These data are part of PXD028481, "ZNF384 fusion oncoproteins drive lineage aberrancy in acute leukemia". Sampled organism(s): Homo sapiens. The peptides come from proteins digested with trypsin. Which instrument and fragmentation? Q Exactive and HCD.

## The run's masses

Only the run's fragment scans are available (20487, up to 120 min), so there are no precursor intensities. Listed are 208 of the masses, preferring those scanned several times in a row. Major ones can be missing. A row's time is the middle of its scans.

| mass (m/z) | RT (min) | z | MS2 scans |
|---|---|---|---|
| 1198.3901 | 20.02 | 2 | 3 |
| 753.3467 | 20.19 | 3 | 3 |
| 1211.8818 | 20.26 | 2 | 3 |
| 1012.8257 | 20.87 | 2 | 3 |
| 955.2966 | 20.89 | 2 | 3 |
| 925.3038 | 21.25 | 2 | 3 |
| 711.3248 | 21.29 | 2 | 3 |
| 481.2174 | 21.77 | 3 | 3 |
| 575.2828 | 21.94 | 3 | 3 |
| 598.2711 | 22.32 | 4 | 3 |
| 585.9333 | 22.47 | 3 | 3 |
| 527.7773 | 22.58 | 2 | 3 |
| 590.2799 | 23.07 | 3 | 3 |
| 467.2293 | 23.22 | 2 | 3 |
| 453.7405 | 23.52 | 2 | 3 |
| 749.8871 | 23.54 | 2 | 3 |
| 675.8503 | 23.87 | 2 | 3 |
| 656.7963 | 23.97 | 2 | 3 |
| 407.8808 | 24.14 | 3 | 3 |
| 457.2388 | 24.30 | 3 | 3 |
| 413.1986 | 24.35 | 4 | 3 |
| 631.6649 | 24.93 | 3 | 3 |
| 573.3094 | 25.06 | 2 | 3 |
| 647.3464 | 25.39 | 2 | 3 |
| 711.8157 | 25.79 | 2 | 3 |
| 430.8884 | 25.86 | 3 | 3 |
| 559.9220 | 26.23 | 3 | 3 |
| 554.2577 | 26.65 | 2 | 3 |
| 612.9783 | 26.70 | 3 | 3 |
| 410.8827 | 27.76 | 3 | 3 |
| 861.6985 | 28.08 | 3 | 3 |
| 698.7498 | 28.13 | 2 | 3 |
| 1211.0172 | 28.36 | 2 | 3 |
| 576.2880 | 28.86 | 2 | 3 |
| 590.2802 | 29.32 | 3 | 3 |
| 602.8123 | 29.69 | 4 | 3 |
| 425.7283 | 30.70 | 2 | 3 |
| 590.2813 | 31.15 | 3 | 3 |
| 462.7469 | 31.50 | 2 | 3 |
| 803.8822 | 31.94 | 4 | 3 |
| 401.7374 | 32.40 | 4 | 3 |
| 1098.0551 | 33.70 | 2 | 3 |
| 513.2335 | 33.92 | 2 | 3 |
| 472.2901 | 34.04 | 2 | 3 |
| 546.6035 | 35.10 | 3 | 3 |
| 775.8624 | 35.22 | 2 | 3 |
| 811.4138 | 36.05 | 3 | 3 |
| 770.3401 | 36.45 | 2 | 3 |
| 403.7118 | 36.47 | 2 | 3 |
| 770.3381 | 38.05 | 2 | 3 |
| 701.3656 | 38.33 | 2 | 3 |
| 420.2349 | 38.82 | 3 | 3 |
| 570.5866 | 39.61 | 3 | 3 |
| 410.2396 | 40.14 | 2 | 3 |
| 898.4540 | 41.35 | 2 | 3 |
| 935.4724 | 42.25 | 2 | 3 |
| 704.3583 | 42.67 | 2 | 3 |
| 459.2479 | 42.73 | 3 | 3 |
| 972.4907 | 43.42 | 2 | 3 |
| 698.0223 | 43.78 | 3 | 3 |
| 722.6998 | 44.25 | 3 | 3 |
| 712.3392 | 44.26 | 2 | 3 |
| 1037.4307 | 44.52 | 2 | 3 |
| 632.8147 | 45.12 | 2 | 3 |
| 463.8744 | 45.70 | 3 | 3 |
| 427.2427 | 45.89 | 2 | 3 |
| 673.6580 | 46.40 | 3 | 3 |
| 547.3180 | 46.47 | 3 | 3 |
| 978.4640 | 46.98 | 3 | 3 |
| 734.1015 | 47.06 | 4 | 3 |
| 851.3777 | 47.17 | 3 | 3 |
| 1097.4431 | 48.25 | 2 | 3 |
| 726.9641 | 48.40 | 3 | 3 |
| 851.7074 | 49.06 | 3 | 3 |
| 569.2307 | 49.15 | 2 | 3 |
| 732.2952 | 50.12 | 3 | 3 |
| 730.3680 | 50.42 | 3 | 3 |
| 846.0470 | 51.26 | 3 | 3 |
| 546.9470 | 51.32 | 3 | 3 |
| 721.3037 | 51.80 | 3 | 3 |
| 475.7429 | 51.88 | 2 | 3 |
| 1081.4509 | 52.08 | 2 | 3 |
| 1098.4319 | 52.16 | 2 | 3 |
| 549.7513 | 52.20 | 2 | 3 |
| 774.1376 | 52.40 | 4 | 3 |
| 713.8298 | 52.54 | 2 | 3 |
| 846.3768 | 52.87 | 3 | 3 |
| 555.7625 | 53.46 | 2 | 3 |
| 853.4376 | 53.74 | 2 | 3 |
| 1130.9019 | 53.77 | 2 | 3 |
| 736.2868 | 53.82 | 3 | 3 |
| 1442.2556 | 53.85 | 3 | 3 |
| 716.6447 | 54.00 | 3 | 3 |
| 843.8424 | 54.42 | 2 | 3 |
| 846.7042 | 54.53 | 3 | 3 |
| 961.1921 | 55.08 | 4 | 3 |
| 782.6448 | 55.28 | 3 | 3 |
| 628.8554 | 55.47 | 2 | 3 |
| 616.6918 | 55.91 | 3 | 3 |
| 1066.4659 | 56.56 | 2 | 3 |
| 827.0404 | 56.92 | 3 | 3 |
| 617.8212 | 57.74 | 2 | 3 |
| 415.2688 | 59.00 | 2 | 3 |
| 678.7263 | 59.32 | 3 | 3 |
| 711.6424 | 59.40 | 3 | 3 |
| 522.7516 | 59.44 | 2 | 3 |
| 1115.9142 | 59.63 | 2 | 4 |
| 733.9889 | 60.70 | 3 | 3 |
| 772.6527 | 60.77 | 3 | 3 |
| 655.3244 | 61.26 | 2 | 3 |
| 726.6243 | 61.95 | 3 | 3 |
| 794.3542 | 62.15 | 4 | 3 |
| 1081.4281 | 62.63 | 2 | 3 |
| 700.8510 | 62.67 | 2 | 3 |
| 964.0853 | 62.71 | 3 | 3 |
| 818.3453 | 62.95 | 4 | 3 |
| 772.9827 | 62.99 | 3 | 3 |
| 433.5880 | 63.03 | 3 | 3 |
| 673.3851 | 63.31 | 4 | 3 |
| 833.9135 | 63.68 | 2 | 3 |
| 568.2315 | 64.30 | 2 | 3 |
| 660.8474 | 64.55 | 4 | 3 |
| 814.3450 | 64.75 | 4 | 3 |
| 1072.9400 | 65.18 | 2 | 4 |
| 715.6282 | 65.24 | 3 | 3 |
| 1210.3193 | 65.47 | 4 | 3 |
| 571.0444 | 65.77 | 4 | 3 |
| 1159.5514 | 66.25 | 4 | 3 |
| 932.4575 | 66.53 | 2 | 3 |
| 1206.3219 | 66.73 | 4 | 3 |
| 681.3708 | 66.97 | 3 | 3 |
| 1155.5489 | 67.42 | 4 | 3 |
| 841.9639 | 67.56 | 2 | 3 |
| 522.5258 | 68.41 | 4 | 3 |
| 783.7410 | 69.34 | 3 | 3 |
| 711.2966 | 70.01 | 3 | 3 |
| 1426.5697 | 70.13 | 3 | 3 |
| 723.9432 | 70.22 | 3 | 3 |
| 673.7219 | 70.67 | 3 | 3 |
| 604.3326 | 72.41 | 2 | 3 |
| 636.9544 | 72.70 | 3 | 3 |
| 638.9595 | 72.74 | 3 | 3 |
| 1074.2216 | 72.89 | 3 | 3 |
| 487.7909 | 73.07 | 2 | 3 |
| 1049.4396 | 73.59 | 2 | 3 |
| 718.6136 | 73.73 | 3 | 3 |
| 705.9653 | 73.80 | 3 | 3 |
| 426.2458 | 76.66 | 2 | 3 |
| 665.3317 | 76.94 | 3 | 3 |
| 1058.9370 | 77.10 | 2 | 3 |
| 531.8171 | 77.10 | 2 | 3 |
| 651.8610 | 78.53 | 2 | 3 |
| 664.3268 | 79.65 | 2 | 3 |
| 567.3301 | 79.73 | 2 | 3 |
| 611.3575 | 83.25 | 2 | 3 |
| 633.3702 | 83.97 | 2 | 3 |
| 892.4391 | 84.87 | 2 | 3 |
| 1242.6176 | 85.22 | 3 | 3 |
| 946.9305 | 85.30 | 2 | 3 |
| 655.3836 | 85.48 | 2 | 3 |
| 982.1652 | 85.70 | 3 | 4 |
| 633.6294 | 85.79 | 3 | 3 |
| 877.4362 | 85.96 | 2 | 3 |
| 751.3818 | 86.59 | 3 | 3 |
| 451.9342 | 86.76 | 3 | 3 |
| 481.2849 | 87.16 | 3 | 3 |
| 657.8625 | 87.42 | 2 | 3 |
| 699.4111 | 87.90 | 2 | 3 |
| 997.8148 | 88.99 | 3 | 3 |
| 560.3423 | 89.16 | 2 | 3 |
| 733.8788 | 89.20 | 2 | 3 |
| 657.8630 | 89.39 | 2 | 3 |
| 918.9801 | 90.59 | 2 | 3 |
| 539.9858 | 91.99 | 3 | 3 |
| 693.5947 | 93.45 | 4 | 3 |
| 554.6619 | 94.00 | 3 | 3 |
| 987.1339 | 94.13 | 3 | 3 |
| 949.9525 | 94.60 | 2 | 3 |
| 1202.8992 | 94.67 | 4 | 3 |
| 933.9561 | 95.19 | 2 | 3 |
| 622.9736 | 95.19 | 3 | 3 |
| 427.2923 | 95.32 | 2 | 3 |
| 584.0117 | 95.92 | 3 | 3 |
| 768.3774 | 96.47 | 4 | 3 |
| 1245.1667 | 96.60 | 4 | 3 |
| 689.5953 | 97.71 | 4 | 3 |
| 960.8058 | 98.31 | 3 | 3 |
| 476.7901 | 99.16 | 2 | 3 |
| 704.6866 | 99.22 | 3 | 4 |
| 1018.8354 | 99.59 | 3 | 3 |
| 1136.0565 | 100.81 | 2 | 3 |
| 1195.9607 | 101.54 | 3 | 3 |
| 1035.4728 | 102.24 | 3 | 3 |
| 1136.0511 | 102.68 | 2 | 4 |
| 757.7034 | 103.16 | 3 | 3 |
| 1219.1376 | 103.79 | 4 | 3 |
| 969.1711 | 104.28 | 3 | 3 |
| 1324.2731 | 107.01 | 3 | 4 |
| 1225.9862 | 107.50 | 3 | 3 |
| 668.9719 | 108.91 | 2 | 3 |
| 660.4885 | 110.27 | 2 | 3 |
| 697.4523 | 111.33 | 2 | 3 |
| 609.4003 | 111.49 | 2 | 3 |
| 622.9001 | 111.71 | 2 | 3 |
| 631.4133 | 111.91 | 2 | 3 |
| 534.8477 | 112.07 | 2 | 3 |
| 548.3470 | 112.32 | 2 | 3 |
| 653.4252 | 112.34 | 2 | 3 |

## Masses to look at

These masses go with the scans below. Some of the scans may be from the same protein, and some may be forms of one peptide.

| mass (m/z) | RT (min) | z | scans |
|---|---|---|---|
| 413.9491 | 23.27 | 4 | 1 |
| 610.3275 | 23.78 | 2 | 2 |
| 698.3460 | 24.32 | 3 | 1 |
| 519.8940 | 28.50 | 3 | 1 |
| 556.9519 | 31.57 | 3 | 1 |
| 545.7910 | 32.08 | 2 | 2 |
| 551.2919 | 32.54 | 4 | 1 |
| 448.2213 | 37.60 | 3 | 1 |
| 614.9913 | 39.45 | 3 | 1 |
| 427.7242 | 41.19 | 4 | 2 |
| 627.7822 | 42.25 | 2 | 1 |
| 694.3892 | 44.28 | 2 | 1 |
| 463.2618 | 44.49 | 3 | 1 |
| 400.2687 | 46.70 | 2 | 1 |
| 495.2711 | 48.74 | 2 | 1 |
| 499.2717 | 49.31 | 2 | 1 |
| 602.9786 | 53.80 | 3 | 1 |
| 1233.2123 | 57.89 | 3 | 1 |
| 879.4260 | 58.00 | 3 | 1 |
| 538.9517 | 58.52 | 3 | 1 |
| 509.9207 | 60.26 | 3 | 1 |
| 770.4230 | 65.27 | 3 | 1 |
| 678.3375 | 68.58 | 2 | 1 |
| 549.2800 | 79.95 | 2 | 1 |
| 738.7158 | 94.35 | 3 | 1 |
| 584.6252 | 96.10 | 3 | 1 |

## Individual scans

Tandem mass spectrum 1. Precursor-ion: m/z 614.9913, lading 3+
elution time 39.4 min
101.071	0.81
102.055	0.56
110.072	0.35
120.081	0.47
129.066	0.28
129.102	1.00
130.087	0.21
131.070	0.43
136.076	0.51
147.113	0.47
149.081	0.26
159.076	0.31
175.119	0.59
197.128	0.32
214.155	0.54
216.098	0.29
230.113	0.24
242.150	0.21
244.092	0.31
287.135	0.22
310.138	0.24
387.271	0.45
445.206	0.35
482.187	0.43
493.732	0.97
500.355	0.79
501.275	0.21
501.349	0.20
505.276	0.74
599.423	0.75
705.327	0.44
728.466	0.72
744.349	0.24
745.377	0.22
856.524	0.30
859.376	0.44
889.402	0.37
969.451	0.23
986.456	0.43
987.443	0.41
Putative peptide: KSGVENEDQQEVILVR 99%
Protein: CWF19-like protein 2 (CWF19L2, Q2TBE0)
Interpreted peaks: 175.119 (y1), 387.271 (y3), 500.355 (y4), 599.423 (y5), 728.466 (y6), 856.524 (y7), 744.349 (b7), 859.376 (b8), 987.443 (b9), 101.071 (Q immonium), 102.055 (E immonium)

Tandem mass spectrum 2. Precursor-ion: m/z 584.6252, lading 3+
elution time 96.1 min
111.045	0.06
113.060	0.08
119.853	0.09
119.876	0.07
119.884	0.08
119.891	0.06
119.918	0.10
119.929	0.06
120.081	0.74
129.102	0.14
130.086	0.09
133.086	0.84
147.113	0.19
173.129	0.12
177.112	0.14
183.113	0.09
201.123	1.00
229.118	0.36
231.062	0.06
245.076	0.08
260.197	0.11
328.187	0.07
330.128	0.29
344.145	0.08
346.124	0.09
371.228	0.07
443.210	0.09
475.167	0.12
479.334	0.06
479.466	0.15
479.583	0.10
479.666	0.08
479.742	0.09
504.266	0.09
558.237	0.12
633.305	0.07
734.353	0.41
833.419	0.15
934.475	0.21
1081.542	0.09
Putative peptide: DLVDDIFTVTEDEIK 99%
Protein: Serine racemase (SRR, Q9GZT4)
Interpreted peaks: 147.113 (y1), 260.197 (y2), 504.266 (y4), 633.305 (y5), 734.353 (y6), 833.419 (y7), 934.475 (y8), 1081.542 (y9), 229.118 (b2), 328.187 (b3), 443.210 (b4), 558.237 (b5), 129.102 (y1-H2O), 130.086 (y1-NH3), 371.228 (y3-H2O), 201.123 (a2), 231.062 (DD internal), 245.076 (ED internal), 330.128 (VDD internal), 344.145 (DDI internal), 346.124 (TED internal), 475.167 (TEDE internal), 120.081 (F immonium)

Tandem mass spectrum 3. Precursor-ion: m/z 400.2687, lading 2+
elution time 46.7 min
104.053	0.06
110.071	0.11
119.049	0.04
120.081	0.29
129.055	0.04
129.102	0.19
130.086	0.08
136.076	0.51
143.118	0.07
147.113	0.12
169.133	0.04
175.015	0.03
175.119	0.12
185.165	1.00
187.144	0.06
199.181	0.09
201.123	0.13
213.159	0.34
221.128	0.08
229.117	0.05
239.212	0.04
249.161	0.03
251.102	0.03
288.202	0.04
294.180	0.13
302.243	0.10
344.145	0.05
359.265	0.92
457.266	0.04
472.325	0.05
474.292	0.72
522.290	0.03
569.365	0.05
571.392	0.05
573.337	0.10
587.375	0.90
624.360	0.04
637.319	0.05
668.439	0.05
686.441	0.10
Putative peptide: VLLDVKL 90%
Protein: Deoxynucleoside triphosphate triphosphohydrolase SAMHD1 (SAMHD1, Q9Y3Z3)
Interpreted peaks: 359.265 (y3), 474.292 (y4), 587.375 (y5), 213.159 (b2), 668.439 (b6), 457.266 (y4-NH3), 569.365 (y5-H2O), 185.165 (a2), 201.123 (LD-CO internal), 229.117 (LD internal)

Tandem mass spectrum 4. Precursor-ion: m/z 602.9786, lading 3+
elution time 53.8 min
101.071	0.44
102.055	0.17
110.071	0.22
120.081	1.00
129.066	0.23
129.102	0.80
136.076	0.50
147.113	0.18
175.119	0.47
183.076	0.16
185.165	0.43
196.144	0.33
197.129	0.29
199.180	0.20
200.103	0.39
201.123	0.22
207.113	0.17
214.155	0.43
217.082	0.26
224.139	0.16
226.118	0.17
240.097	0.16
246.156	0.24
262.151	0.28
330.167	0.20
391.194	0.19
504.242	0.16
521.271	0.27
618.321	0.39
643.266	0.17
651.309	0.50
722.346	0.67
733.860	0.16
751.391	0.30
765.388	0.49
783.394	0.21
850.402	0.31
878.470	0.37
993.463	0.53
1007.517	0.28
Putative peptide: QIVSEDKELFNLESR 99%
Protein: Protein Mis18-alpha (MIS18A, Q9NYP9)
Interpreted peaks: 175.119 (y1), 262.151 (y2), 391.194 (y3), 618.321 (y5), 765.388 (y6), 878.470 (y7), 1007.517 (y8), 733.860 (y12++), 783.394 (y13++), 224.139 (b2-H2O), 101.071 (a1), 214.155 (a2), 330.167 (LES internal), 504.242 (ELFN internal), 102.055 (E immonium), 120.081 (F immonium)

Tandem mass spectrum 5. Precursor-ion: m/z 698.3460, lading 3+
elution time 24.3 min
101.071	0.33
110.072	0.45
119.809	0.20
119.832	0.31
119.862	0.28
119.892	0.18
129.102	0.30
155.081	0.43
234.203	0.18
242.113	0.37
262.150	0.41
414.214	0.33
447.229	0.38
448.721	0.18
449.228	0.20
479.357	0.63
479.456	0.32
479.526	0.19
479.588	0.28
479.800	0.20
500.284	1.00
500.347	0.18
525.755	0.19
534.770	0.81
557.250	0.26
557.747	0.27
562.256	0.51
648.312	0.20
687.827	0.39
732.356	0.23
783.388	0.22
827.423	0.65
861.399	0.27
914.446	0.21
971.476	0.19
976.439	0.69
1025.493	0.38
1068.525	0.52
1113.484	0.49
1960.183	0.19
Putative peptide: N[Deamidated]QKPSQVNGAPGSPTEPAGQK 45%; NQ[Deamidated]KPSQVNGAPGSPTEPAGQK 20%; NQKPSQVN[Deamidated]GAPGSPTEPAGQK 15%; NQKPSQ[Deamidated]VNGAPGSPTEPAGQK 10%
The peaks do not settle the modification site.
Protein: Myb-binding protein 1A (MYBBP1A, Q9BQG0)
Interpreted peaks, taking the likeliest candidate: 500.284 (y5), 827.423 (y8), 414.214 (y8++), 914.446 (y9), 971.476 (y10), 1068.525 (y11), 534.770 (y11++), 783.388 (b7), 449.228 (b8++), 1025.493 (b10), 129.102 (y1-H2O), 448.721 (y9-H2O++), 525.755 (y11-H2O++), 242.113 (PGS internal), 101.071 (Q immonium)

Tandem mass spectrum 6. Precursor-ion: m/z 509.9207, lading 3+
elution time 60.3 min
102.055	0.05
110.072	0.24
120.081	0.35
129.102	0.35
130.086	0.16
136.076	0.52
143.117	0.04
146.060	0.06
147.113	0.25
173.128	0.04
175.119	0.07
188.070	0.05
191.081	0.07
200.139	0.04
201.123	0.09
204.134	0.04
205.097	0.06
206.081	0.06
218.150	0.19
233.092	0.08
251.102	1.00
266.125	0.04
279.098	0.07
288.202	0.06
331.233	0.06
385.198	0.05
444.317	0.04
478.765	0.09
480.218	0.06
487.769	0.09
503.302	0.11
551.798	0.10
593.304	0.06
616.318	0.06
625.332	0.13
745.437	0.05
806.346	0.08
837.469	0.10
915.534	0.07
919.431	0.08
Putative peptide: DYFGAHTYELLAK 99%
Protein: 6-phosphogluconate dehydrogenase, decarboxylating (PGD, P52209)
Interpreted peaks: 147.113 (y1), 218.150 (y2), 331.233 (y3), 444.317 (y4), 837.469 (y7), 487.769 (y8++), 551.798 (y10++), 625.332 (y11++), 279.098 (b2), 129.102 (y1-H2O), 130.086 (y1-NH3), 200.139 (y2-H2O), 201.123 (y2-NH3), 478.765 (y8-H2O++), 251.102 (a2), 205.097 (FG internal), 266.125 (GAH internal), 102.055 (E immonium), 110.072 (H immonium), 120.081 (F immonium), 136.076 (Y immonium)

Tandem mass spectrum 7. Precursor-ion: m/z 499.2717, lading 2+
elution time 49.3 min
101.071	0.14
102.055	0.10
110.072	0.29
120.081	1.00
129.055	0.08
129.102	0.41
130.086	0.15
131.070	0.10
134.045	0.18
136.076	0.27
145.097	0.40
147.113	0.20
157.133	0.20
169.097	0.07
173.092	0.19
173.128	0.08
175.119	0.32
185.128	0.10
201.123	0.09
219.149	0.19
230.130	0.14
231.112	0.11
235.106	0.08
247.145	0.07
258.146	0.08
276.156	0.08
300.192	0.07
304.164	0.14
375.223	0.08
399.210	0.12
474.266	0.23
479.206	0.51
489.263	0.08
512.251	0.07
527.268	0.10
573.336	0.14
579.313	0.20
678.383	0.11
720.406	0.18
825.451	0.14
Putative peptide: TAFVGFVEK 99%
Protein: Transcription factor COE1 (EBF1, Q9UH73)
Interpreted peaks: 147.113 (y1), 276.156 (y2), 375.223 (y3), 579.313 (y5), 678.383 (y6), 825.451 (y7), 173.092 (b2), 129.102 (y1-H2O), 130.086 (y1-NH3), 258.146 (y2-H2O), 145.097 (a2), 304.164 (FVG internal), 102.055 (E immonium), 120.081 (F immonium)

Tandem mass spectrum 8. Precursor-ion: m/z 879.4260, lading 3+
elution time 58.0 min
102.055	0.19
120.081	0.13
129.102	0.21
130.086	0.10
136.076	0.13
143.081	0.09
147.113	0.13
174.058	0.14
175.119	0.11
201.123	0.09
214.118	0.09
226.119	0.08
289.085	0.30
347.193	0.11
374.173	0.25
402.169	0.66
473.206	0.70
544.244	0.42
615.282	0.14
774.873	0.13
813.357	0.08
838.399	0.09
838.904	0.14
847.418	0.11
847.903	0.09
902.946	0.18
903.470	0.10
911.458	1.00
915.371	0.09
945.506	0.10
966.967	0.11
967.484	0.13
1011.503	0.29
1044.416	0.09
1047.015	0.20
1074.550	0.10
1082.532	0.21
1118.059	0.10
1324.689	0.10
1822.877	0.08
Putative peptide: [Acetyl]-MDLAAAAEPGAGSQHLEVRDEVAEK 99%
Protein: DNA replication licensing factor MCM6 (MCM6, Q14566)
Interpreted peaks: 147.113 (y1), 347.193 (y3), 945.506 (y8), 1074.550 (y9), 1324.689 (y11), 911.458 (y17++), 1011.503 (y19++), 1047.015 (y20++), 1082.532 (y21++), 1118.059 (y22++), 174.058 (b1), 289.085 (b2), 402.169 (b3), 473.206 (b4), 544.244 (b5), 615.282 (b6), 129.102 (y1-H2O), 130.086 (y1-NH3), 902.946 (y17-NH3++), 966.967 (y18-H2O++), 374.173 (a3), 143.081 (AA internal), 214.118 (AAA internal), 226.119 (PGA internal), 102.055 (E immonium)

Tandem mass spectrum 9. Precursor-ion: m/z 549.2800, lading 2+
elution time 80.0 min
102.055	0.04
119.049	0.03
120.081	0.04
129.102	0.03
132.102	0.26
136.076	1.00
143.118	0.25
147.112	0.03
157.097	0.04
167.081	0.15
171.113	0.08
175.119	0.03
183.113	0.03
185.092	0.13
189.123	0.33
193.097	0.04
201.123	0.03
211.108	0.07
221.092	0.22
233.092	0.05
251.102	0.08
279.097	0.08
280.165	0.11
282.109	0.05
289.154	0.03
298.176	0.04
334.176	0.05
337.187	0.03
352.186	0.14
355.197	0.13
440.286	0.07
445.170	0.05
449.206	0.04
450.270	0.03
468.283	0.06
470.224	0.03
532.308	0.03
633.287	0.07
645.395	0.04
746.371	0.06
Putative peptide: YDPSIGIYGL 99%
Protein: Large ribosomal subunit protein uL5 (RPL11, P62913)
Interpreted peaks: 132.102 (y1), 189.123 (y2), 352.186 (y3), 279.097 (b2), 633.287 (b6), 746.371 (b7), 171.113 (y2-H2O), 334.176 (y3-H2O), 445.170 (b4-H2O), 251.102 (a2), 157.097 (PS-CO internal), 167.081 (PS-H2O internal), 183.113 (SI-H2O internal), 185.092 (PS internal), 193.097 (YG-CO internal), 201.123 (SI internal), 221.092 (YG internal), 280.165 (PSI-H2O internal), 298.176 (PSI internal), 355.197 (PSIG internal), 468.283 (PSIGI internal), 136.076 (Y immonium)

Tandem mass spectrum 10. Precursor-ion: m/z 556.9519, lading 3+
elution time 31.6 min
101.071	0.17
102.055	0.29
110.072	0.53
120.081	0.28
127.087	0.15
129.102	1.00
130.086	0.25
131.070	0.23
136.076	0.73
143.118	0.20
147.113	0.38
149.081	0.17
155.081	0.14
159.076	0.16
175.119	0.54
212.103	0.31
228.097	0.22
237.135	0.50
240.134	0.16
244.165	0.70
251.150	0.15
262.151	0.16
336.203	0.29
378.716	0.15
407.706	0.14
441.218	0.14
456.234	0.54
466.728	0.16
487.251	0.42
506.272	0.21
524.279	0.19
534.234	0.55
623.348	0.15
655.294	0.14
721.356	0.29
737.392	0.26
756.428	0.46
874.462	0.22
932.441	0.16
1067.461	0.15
Putative peptide: VHVSTVNPNYAGGEPK 99%
Protein: Homeobox protein Hox-B4 (HOXB4, P17483)
Interpreted peaks: 147.113 (y1), 244.165 (y2), 487.251 (y5), 721.356 (y7), 932.441 (y9), 466.728 (y9++), 237.135 (b2), 336.203 (b3), 524.279 (b5), 623.348 (b6), 737.392 (b7), 129.102 (y1-H2O), 130.086 (y1-NH3), 506.272 (b5-H2O), 212.103 (NP internal), 102.055 (E immonium), 110.072 (H immonium), 136.076 (Y immonium)

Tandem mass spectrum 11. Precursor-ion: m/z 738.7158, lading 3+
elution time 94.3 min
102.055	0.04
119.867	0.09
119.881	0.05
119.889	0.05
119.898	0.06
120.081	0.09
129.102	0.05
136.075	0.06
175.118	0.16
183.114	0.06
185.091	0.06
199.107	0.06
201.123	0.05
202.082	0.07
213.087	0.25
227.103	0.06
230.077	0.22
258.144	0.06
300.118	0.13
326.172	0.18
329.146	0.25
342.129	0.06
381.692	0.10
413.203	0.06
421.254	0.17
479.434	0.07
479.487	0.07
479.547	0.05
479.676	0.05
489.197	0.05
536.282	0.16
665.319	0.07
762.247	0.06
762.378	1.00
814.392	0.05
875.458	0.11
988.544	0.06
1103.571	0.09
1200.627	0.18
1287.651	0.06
Putative peptide: NDVLDSLGISPDLLPEDFVR 99%
Protein: SUMO-activating enzyme subunit 1 (SAE1, Q9UBE0)
Interpreted peaks: 175.118 (y1), 421.254 (y3), 536.282 (y4), 665.319 (y5), 762.378 (y6), 381.692 (y6++), 875.458 (y7), 988.544 (y8), 1103.571 (y9), 1200.627 (y10), 1287.651 (y11), 230.077 (b2), 329.146 (b3), 814.392 (b8), 202.082 (a2), 183.114 (SL-H2O internal), 185.091 (SP internal), 199.107 (PE-CO internal), 201.123 (SL internal), 213.087 (PD internal), 227.103 (PE internal), 258.144 (SLG internal), 300.118 (SPD internal), 326.172 (PDL internal), 342.129 (PED internal), 413.203 (ISPD internal), 489.197 (PEDF internal), 102.055 (E immonium), 120.081 (F immonium)

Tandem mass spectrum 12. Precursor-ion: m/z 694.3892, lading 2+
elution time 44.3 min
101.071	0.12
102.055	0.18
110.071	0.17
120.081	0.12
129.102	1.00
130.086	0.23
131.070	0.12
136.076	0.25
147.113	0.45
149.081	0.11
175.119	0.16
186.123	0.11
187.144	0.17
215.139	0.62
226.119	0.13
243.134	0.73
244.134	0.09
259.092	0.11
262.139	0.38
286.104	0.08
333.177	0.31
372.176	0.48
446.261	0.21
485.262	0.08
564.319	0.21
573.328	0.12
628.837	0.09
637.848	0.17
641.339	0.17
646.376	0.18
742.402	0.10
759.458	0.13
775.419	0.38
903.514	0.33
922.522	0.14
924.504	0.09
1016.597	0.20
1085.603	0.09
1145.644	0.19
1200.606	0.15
Putative peptide: LEELKESILADK 99%
Protein: 26S proteasome non-ATPase regulatory subunit 10 (PSMD10, O75832)
Interpreted peaks: 147.113 (y1), 262.139 (y2), 333.177 (y3), 446.261 (y4), 646.376 (y6), 775.419 (y7), 903.514 (y8), 1016.597 (y9), 1145.644 (y10), 573.328 (y10++), 637.848 (y11++), 243.134 (b2), 372.176 (b3), 485.262 (b4), 742.402 (b6), 129.102 (y1-H2O), 130.086 (y1-NH3), 564.319 (y10-H2O++), 628.837 (y11-H2O++), 924.504 (b8-H2O), 215.139 (a2), 259.092 (EE internal), 102.055 (E immonium)

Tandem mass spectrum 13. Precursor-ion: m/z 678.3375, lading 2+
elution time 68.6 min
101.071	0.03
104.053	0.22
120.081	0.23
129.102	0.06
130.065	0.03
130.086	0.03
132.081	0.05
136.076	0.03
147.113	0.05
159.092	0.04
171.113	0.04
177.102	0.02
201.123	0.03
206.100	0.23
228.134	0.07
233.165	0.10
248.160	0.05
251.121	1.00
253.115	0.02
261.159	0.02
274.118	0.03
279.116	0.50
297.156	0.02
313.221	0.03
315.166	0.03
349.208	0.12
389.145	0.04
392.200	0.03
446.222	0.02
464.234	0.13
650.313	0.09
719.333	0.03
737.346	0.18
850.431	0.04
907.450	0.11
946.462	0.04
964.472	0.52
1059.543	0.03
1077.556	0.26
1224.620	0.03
Putative peptide: MFIGGLSWDTTK 99%
Protein: Heterogeneous nuclear ribonucleoprotein D0 (HNRNPD, Q14103)
Interpreted peaks: 147.113 (y1), 248.160 (y2), 349.208 (y3), 464.234 (y4), 650.313 (y5), 737.346 (y6), 850.431 (y7), 907.450 (y8), 964.472 (y9), 1077.556 (y10), 1224.620 (y11), 279.116 (b2), 392.200 (b3), 129.102 (y1-H2O), 130.086 (y1-NH3), 446.222 (y4-H2O), 719.333 (y6-H2O), 946.462 (y9-H2O), 1059.543 (y10-H2O), 251.121 (a2), 171.113 (IG internal), 201.123 (LS internal), 228.134 (IGG internal), 233.165 (FI-CO internal), 261.159 (FI internal), 274.118 (SW internal), 315.166 (GGLS internal), 389.145 (SWD internal), 104.053 (M immonium), 120.081 (F immonium), 159.092 (W immonium)

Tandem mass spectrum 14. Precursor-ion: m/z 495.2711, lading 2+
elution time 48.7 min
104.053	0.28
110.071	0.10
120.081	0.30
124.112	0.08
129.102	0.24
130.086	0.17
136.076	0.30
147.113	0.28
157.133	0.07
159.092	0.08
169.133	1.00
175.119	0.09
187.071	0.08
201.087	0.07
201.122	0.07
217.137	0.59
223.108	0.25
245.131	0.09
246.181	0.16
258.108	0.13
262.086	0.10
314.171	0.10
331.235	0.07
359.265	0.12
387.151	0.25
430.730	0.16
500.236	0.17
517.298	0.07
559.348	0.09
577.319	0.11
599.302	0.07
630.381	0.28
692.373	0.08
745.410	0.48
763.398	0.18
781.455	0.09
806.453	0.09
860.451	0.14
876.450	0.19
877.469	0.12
Putative peptide: LMDAAELVK 99%
Protein: CWF19-like protein 1 (CWF19L1, Q69YN2)
Interpreted peaks: 147.113 (y1), 246.181 (y2), 359.265 (y3), 559.348 (y5), 630.381 (y6), 745.410 (y7), 876.450 (y8), 245.131 (b2), 129.102 (y1-H2O), 130.086 (y1-NH3), 217.137 (a2), 258.108 (DAA internal), 314.171 (AEL internal), 387.151 (DAAE internal), 104.053 (M immonium)

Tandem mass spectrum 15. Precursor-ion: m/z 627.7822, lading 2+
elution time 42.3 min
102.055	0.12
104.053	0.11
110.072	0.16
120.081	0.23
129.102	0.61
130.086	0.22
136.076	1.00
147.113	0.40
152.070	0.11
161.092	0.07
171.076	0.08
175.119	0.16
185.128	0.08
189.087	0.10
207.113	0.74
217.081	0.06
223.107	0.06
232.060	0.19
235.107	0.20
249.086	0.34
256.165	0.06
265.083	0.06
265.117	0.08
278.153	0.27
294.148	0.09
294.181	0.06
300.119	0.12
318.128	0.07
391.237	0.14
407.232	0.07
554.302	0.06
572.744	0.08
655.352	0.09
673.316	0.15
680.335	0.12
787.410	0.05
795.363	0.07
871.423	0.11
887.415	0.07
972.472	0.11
Putative peptide: not identified

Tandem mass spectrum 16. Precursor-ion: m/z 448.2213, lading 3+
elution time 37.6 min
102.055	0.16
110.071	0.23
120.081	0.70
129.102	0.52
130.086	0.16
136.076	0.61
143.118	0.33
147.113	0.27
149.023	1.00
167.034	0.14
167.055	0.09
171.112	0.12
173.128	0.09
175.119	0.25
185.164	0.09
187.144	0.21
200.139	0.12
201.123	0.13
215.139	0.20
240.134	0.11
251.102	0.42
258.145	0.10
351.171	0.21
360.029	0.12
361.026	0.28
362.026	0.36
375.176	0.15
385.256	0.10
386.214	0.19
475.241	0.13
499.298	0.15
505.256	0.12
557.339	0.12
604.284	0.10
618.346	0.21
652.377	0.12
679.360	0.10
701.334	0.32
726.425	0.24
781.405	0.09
Putative peptide: TLYTYPENWR 99%
Protein: Elongation factor 1-gamma (EEF1G, P26641)
Interpreted peaks: 175.119 (y1), 475.241 (y3), 604.284 (y4), 701.334 (y5), 351.171 (y5++), 215.139 (b2), 187.144 (a2), 102.055 (E immonium), 136.076 (Y immonium)

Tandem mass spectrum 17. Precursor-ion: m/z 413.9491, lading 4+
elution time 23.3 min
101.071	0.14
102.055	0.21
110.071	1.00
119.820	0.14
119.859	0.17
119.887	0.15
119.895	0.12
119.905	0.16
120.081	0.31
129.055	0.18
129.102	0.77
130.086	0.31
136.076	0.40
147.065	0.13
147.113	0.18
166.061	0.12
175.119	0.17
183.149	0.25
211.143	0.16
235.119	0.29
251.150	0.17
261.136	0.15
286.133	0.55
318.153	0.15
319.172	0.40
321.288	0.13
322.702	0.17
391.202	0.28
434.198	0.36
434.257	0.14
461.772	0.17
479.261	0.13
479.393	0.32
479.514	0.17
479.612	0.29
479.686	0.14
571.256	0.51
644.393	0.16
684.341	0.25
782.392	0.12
Putative peptide: TPHYGSQTPLHDGSR 90%
Protein: Transcription elongation factor SPT5 (SUPT5H, O00267)
Interpreted peaks: 175.119 (y1), 319.172 (y3), 434.198 (y4), 571.256 (y5), 286.133 (y5++), 684.341 (y6), 391.202 (y7++), 261.136 (y7+++), 318.153 (b3-H2O), 183.149 (PL-CO internal), 211.143 (PL internal), 235.119 (PH internal), 251.150 (LH internal), 101.071 (Q immonium), 110.071 (H immonium), 136.076 (Y immonium)

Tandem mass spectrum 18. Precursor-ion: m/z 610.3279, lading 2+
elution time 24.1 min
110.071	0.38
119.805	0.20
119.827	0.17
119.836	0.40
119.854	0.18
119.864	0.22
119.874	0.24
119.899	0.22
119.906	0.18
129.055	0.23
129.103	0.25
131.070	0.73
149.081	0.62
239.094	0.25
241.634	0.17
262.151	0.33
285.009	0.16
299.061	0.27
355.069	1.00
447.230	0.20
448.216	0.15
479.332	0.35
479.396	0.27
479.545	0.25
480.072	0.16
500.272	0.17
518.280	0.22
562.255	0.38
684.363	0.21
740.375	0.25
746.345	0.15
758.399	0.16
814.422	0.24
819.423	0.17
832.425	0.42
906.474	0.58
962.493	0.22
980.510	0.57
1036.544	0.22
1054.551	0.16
Putative peptide: not identified

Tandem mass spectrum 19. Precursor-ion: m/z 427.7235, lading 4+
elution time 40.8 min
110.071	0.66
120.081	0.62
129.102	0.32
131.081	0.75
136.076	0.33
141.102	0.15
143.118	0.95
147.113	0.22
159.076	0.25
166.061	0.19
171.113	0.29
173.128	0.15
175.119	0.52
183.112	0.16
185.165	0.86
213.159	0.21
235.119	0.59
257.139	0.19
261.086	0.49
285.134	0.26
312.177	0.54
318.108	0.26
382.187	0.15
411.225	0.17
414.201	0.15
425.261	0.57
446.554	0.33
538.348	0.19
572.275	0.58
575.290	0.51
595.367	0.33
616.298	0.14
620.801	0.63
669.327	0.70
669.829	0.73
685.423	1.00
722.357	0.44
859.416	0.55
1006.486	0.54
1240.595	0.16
Putative peptide: VLSAPPHFHFGQTNR 99%
Protein: Elongation factor 1-gamma (EEF1G, P26641)
Interpreted peaks: 175.119 (y1), 575.290 (y5), 722.357 (y6), 859.416 (y7), 1006.486 (y8), 572.275 (y9++), 1240.595 (y10), 620.801 (y10++), 414.201 (y10+++), 669.327 (y11++), 446.554 (y11+++), 213.159 (b2), 185.165 (a2), 131.081 (SA-CO internal), 159.076 (SA internal), 235.119 (PH internal), 257.139 (HF-CO internal), 285.134 (HF internal), 382.187 (PHF internal), 616.298 (PPHFH internal), 110.071 (H immonium), 120.081 (F immonium), 669.829 (y11++ M+1)

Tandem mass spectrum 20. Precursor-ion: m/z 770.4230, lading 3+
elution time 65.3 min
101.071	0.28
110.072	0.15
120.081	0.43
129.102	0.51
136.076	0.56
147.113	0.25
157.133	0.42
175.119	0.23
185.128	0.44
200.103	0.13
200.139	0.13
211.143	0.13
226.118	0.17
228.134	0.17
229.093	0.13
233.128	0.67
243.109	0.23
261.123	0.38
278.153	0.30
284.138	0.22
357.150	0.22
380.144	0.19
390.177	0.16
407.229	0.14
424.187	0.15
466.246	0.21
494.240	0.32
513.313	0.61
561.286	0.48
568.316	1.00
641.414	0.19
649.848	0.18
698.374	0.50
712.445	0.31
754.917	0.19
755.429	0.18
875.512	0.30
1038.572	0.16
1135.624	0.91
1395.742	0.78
Putative peptide: ALINNQFLPYPYYAKPAAVR 99%
Protein: Kappa-casein (CSN3, P02668, Bos taurus), a common contaminant
Interpreted peaks: 175.119 (y1), 513.313 (y5), 641.414 (y6), 712.445 (y7), 875.512 (y8), 1038.572 (y9), 1135.624 (y10), 568.316 (y10++), 649.848 (y11++), 1395.742 (y12), 698.374 (y12++), 754.917 (y13++), 185.128 (b2), 157.133 (a2), 200.139 (AK internal), 211.143 (LP internal), 228.134 (IN internal), 229.093 (NN internal), 233.128 (PY-CO internal), 243.109 (NQ internal), 261.123 (PY internal), 357.150 (NNQ internal), 390.177 (NQF internal), 424.187 (YPY internal), 101.071 (Q immonium), 120.081 (F immonium), 136.076 (Y immonium)

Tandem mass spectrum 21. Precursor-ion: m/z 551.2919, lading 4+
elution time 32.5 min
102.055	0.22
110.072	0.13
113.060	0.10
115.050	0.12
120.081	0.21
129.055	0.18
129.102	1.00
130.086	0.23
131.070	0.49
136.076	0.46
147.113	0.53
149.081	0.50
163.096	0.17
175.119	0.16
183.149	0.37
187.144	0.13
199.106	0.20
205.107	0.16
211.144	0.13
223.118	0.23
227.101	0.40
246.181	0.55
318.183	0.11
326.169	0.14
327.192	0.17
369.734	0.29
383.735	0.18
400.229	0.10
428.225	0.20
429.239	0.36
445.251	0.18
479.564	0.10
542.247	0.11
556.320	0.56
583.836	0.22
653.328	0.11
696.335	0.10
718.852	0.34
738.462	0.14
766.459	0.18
Putative peptide: RSPSKPLPEVTDEYKNDVK 90%
Protein: Lupus La protein (SSB, P05455)
Interpreted peaks: 147.113 (y1), 246.181 (y2), 718.852 (y12++), 479.564 (y12+++), 428.225 (b4), 556.320 (b5), 327.192 (b6++), 766.459 (b7), 383.735 (b7++), 129.102 (y1-H2O), 130.086 (y1-NH3), 318.183 (b6-H2O++), 400.229 (a4), 738.462 (a7), 326.169 (PEV internal), 542.247 (PEVTD internal), 102.055 (E immonium), 136.076 (Y immonium)

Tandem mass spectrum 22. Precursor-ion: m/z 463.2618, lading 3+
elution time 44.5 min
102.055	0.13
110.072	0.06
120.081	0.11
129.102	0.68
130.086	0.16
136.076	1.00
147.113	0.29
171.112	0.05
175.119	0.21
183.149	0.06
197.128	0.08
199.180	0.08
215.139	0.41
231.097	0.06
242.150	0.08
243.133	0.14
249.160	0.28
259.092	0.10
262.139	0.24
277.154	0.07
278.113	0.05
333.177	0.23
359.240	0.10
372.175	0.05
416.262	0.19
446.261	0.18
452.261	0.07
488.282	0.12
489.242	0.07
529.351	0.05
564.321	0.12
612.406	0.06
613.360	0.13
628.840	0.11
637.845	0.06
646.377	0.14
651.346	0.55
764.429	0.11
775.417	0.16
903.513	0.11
The same neutral mass as scan 12, in a different charge state and at about the same time. The peaks in common include that scan's y1, y2, y3, y4, y6, y7, y8 and y11++.
Putative peptide: LEELKESILADK 99%
Protein: 26S proteasome non-ATPase regulatory subunit 10 (PSMD10, O75832)
Interpreted peaks: 147.113 (y1), 262.139 (y2), 333.177 (y3), 446.261 (y4), 646.377 (y6), 775.417 (y7), 903.513 (y8), 452.261 (y8++), 637.845 (y11++), 243.133 (b2), 372.175 (b3), 613.360 (b5), 129.102 (y1-H2O), 130.086 (y1-NH3), 564.321 (y10-H2O++), 628.840 (y11-H2O++), 215.139 (a2), 102.055 (E immonium)
Probable second peptide in the scan: YLYEIAR, 2+, precursor 464.25. Ions: 175.119 (y1), 277.154 (b2), 359.240 (y3), 488.282 (y4), 651.346 (y5), 764.429 (y6)

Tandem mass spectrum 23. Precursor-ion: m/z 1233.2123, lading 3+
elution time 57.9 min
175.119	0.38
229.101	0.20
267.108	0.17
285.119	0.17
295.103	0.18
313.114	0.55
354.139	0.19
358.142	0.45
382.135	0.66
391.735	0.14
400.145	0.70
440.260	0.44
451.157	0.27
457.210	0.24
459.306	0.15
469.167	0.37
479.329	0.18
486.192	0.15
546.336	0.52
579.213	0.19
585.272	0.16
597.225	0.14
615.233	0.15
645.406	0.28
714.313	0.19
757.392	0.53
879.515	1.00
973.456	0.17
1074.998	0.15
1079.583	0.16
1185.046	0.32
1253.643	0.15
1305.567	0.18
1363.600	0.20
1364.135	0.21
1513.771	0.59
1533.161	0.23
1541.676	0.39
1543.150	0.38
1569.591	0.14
Putative peptide: no confident match

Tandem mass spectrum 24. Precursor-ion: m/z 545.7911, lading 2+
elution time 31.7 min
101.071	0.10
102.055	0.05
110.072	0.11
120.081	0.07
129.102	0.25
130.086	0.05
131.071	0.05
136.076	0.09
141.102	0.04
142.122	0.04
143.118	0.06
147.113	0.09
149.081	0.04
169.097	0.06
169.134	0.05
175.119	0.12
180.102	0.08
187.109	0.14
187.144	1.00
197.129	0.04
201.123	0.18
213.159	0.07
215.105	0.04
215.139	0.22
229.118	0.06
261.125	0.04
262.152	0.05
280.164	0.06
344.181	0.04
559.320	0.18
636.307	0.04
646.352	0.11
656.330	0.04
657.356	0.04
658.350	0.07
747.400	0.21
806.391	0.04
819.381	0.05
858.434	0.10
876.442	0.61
Putative peptide: TIETSPSLSR 99%
Protein: Fanconi anemia group I protein (FANCI, Q9NVI1)
Interpreted peaks: 175.119 (y1), 262.152 (y2), 559.320 (y5), 280.164 (y5++), 646.352 (y6), 747.400 (y7), 876.442 (y8), 215.139 (b2), 344.181 (b3), 858.434 (y8-H2O), 197.129 (b2-H2O), 187.144 (a2), 201.123 (SL internal), 102.055 (E immonium)

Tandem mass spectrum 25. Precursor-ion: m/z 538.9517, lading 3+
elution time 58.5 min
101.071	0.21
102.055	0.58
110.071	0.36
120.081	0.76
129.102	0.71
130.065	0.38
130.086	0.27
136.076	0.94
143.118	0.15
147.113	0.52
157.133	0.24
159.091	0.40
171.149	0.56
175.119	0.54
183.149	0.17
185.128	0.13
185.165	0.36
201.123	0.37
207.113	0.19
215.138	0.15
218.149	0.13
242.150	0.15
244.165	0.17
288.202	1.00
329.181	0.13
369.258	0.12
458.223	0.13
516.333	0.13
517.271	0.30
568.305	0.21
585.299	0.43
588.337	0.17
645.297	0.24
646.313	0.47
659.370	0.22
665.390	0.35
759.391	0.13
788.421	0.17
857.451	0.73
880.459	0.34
Putative peptide: NKLNDLEEALQQ[Deamidated]AK 60%; NKLNDLEEALQ[Deamidated]QAK 25%
The peaks do not settle the modification site.
Protein: Keratin, type II cytoskeletal 2 epidermal (KRT2, P35908) (or a close relative)
Interpreted peaks, taking the likeliest candidate: 147.113 (y1), 218.149 (y2), 588.337 (y5), 659.370 (y6), 788.421 (y7), 585.299 (b5), 129.102 (y1-H2O), 130.086 (y1-NH3), 201.123 (y2-NH3), 329.181 (y3-H2O), 458.223 (y4-NH3), 101.071 (Q immonium), 102.055 (E immonium)

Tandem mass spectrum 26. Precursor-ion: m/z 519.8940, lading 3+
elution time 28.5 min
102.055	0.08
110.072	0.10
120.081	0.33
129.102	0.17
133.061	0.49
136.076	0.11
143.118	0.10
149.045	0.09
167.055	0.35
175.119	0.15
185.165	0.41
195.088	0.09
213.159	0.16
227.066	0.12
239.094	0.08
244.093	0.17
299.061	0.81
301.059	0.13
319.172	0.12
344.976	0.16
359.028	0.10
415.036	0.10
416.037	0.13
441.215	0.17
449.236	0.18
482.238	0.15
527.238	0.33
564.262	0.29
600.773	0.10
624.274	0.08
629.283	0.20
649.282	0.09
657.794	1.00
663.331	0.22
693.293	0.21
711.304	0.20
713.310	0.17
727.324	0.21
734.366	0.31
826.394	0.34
Putative peptide: DQGGFGDRNEYGSR 99%
Protein: Far upstream element-binding protein 2 (KHSRP, Q92945)
Interpreted peaks: 175.119 (y1), 319.172 (y3), 482.238 (y4), 441.215 (y7++), 527.238 (y9++), 600.773 (y10++), 629.283 (y11++), 657.794 (y12++), 244.093 (b2), 649.282 (y12-NH3++), 713.310 (y13-NH3++), 227.066 (b2-NH3), 102.055 (E immonium), 120.081 (F immonium), 136.076 (Y immonium)

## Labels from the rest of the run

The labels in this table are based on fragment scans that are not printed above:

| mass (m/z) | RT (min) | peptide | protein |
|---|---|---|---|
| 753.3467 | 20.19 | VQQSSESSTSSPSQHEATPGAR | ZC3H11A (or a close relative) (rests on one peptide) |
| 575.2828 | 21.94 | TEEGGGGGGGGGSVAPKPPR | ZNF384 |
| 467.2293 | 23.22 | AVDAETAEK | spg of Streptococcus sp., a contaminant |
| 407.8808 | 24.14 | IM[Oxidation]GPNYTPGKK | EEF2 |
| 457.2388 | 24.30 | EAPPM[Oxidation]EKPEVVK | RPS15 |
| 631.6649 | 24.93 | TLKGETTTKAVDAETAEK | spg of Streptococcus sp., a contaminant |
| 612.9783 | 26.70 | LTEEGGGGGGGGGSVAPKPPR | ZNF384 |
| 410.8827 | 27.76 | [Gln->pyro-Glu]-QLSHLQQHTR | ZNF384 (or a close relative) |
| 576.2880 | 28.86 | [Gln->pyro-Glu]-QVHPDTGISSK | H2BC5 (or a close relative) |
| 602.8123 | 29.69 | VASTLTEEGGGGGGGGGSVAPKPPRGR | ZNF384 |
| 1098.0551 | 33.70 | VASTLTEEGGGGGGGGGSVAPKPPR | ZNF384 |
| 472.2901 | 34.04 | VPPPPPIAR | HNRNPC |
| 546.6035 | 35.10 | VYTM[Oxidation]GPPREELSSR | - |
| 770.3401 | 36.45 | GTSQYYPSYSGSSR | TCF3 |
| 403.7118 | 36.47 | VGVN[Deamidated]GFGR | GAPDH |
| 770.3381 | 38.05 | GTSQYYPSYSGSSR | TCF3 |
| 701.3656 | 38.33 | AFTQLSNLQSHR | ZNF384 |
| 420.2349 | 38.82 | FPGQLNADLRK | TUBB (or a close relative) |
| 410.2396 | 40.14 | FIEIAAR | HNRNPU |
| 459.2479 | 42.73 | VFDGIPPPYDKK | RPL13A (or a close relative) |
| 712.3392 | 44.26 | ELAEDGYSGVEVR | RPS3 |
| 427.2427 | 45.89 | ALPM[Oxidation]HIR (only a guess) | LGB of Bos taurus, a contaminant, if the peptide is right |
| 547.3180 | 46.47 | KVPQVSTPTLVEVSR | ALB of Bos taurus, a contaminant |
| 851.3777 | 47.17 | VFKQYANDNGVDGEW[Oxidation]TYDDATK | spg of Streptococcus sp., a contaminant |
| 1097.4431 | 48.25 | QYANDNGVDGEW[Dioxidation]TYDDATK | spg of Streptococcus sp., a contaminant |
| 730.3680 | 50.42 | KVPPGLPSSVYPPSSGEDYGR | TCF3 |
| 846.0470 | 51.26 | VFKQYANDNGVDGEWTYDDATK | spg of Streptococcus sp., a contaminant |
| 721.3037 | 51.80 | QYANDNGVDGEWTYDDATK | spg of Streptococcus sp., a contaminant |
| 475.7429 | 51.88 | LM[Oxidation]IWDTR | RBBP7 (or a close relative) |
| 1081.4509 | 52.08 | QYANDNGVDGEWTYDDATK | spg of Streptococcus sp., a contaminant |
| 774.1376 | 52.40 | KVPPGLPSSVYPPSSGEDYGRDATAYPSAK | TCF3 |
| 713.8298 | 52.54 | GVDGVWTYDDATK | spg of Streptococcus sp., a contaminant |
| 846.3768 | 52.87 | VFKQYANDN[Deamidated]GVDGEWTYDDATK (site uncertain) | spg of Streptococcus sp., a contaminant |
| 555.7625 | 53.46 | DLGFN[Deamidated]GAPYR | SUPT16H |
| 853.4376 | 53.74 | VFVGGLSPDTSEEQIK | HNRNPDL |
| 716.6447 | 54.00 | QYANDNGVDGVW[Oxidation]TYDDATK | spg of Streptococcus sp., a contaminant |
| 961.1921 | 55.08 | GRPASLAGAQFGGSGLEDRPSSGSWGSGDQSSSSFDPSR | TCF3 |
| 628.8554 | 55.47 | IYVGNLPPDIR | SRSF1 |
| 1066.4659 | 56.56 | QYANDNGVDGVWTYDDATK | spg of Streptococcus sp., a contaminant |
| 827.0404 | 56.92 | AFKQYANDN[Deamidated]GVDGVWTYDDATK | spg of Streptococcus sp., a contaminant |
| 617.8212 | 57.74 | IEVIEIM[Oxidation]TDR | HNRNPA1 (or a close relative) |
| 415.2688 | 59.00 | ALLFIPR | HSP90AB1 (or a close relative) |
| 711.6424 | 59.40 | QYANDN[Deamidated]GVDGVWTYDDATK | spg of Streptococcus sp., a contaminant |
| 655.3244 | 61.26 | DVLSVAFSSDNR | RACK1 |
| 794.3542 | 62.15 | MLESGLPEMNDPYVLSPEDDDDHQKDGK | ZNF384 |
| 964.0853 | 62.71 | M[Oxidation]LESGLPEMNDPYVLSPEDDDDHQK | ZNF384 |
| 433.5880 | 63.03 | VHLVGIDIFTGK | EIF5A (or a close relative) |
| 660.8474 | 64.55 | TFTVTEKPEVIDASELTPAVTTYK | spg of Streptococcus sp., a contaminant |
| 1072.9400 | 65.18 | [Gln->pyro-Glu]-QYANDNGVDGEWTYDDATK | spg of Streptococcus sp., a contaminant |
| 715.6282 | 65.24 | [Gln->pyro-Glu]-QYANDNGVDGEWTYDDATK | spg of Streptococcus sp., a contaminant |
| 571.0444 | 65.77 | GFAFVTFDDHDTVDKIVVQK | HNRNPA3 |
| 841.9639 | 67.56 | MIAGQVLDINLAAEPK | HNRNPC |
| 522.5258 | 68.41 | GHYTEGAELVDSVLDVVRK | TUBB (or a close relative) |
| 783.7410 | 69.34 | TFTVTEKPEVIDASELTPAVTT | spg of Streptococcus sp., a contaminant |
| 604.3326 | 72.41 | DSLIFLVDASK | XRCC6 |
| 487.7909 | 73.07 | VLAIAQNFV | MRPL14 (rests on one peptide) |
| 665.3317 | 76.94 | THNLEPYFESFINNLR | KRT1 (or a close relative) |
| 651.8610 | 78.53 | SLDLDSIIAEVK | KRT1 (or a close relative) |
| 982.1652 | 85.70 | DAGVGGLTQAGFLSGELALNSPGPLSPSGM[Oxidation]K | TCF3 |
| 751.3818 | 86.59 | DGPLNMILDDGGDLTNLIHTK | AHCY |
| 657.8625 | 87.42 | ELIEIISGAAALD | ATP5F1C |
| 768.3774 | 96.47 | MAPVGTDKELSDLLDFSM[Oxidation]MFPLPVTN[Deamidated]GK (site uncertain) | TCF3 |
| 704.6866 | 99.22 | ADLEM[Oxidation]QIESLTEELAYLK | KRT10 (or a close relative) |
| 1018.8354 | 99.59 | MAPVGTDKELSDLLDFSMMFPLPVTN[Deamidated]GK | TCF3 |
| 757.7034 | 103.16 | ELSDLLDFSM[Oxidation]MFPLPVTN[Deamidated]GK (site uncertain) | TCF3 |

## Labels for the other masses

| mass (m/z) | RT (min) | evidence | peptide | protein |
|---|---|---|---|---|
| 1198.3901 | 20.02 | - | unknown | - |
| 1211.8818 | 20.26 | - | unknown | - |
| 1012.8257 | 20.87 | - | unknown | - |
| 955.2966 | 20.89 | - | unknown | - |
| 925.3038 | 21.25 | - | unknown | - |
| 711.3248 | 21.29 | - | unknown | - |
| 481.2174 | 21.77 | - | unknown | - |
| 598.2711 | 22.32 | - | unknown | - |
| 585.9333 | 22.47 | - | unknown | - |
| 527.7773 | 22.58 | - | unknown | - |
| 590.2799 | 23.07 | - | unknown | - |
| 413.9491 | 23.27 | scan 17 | TPHYGSQTPLHDGSR | SUPT5H |
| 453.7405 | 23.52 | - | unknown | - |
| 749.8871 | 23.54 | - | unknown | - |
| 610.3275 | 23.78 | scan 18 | unknown | - |
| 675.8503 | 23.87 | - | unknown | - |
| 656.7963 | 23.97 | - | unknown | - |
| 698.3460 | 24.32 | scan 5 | N[Deamidated]QKPSQVNGAPGSPTEPAGQK (site uncertain) | MYBBP1A |
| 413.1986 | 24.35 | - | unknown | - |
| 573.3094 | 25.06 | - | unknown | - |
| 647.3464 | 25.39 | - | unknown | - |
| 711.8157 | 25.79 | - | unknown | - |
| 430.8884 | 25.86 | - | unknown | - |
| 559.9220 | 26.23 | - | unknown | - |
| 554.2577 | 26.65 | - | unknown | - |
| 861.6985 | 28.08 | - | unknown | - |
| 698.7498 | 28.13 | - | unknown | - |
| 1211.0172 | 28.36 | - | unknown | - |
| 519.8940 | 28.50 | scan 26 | DQGGFGDRNEYGSR | KHSRP |
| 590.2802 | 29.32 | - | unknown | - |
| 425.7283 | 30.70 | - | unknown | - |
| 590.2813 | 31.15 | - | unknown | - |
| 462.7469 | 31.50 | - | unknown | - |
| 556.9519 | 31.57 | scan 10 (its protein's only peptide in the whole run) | VHVSTVNPNYAGGEPK | HOXB4 (rests on one peptide) |
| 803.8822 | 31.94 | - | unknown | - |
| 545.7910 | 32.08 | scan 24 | TIETSPSLSR | FANCI |
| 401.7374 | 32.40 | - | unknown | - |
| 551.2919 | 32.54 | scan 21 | RSPSKPLPEVTDEYKNDVK | SSB |
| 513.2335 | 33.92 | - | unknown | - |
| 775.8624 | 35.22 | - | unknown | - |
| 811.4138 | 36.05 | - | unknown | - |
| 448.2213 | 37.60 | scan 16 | TLYTYPENWR | EEF1G |
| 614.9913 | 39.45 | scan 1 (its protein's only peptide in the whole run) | KSGVENEDQQEVILVR | CWF19L2 (rests on one peptide) |
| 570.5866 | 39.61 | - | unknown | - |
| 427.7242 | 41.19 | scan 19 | VLSAPPHFHFGQTNR | EEF1G |
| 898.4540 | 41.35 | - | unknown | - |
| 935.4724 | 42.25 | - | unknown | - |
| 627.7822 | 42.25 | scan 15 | unknown | - |
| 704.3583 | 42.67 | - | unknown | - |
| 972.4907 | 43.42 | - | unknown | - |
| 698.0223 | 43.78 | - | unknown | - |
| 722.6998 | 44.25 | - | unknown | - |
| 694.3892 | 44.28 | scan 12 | LEELKESILADK | PSMD10 |
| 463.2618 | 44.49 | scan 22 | LEELKESILADK | PSMD10 |
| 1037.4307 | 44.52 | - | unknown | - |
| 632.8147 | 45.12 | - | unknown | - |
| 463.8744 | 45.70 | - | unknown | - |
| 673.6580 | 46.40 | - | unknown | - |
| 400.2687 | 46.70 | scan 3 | VLLDVKL | SAMHD1 |
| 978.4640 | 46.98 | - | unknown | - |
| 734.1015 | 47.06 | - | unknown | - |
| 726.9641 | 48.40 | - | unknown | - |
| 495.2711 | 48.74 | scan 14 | LMDAAELVK | CWF19L1 |
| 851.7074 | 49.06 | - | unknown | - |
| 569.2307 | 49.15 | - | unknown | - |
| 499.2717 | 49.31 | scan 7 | TAFVGFVEK | EBF1 |
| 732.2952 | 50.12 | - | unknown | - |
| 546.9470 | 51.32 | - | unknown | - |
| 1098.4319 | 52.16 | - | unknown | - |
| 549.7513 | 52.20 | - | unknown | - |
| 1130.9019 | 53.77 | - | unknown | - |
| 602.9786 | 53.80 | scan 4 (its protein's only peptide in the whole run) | QIVSEDKELFNLESR | MIS18A (rests on one peptide) |
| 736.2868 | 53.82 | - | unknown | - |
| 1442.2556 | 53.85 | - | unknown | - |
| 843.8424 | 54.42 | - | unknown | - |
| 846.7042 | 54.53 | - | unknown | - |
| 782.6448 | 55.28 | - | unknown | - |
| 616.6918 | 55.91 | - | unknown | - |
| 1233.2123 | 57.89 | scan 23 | unknown | - |
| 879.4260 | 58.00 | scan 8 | [Acetyl]-MDLAAAAEPGAGSQHLEVRDEVAEK | MCM6 |
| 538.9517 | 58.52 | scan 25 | NKLNDLEEALQQ[Deamidated]AK (site uncertain) | KRT2 (or a close relative) |
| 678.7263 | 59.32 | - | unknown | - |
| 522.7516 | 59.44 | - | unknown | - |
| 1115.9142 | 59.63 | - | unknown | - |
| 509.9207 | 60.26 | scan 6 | DYFGAHTYELLAK | PGD |
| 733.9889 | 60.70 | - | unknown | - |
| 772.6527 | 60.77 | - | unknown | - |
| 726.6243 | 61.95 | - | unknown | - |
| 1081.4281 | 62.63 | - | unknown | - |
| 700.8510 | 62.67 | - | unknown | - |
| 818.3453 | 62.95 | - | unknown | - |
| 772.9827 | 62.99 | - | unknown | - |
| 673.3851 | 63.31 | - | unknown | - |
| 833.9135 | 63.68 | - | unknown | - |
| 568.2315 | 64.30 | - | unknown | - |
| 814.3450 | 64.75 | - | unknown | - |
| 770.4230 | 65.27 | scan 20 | ALINNQFLPYPYYAKPAAVR | CSN3 of Bos taurus, a contaminant |
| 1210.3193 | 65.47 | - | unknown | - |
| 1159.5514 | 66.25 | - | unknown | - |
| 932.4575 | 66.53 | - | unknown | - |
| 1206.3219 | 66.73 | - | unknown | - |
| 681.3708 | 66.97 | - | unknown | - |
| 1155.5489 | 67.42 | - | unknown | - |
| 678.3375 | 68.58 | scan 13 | MFIGGLSWDTTK | HNRNPD |
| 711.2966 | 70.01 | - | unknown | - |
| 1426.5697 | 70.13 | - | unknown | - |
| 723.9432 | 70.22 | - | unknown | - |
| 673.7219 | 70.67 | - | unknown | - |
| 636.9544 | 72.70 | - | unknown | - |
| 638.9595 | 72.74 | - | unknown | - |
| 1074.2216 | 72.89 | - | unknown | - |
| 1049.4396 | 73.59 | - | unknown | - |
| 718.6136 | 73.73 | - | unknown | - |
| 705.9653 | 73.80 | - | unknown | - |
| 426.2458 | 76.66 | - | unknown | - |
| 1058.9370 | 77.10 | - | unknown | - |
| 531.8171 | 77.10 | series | likely a PEG-type polymer or detergent, in a series with steps of C2H4O | - |
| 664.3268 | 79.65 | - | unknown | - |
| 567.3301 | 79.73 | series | likely a PEG-type polymer or detergent, in a series with steps of C2H4O | - |
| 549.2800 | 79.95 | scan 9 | YDPSIGIYGL | RPL11 |
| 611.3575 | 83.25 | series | likely a PEG-type polymer or detergent, in a series with steps of C2H4O | - |
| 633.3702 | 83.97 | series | likely a PEG-type polymer or detergent, in a series with steps of C2H4O | - |
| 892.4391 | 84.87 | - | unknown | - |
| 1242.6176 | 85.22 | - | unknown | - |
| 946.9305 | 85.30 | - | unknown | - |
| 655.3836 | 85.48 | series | likely a PEG-type polymer or detergent, in a series with steps of C2H4O | - |
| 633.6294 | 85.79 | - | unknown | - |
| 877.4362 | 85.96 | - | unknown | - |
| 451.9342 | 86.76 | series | likely a PEG-type polymer or detergent, in a series with steps of C2H4O | - |
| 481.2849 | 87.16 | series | likely a PEG-type polymer or detergent, in a series with steps of C2H4O | - |
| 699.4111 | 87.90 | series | likely a PEG-type polymer or detergent, in a series with steps of C2H4O | - |
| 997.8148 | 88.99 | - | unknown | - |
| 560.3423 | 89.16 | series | likely a PEG-type polymer or detergent, in a series with steps of C2H4O | - |
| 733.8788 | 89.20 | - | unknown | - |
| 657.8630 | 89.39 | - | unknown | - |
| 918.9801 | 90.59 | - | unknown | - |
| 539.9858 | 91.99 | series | likely a PEG-type polymer or detergent, in a series with steps of C2H4O | - |
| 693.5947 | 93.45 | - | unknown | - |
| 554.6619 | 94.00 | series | likely a PEG-type polymer or detergent, in a series with steps of C2H4O | - |
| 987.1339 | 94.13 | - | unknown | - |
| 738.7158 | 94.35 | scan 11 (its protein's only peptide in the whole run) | NDVLDSLGISPDLLPEDFVR | SAE1 (rests on one peptide) |
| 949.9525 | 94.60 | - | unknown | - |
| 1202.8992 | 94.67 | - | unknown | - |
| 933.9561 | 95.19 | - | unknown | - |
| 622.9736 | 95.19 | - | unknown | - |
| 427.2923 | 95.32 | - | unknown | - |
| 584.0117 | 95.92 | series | likely a PEG-type polymer or detergent, in a series with steps of C2H4O | - |
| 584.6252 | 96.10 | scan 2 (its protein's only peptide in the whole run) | DLVDDIFTVTEDEIK | SRR (rests on one peptide) |
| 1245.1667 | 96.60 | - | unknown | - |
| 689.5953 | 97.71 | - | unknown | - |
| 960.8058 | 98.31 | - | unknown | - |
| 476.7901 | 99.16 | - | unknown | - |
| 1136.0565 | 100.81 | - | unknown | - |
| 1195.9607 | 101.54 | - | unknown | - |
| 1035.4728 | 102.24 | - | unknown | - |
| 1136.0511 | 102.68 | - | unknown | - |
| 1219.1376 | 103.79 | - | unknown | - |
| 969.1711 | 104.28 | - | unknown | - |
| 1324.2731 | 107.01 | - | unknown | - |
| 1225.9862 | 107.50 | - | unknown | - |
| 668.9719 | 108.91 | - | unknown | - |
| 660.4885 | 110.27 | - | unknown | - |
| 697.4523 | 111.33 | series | likely a PEG-type polymer or detergent, in a series with steps of C2H4O | - |
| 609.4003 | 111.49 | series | likely a PEG-type polymer or detergent, in a series with steps of C2H4O | - |
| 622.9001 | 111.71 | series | likely a PEG-type polymer or detergent, in a series with steps of C2H4O | - |
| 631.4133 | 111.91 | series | likely a PEG-type polymer or detergent, in a series with steps of C2H4O | - |
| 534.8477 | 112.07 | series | likely a PEG-type polymer or detergent, in a series with steps of C2H4O | - |
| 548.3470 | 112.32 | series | likely a PEG-type polymer or detergent, in a series with steps of C2H4O | - |
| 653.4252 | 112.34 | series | likely a PEG-type polymer or detergent, in a series with steps of C2H4O | - |

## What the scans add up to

- Scans 16 and 19: 2 peptides of Elongation factor 1-gamma (EEF1G, P26641). These scans cover residues 5-14 and 31-45 of its 437 residues.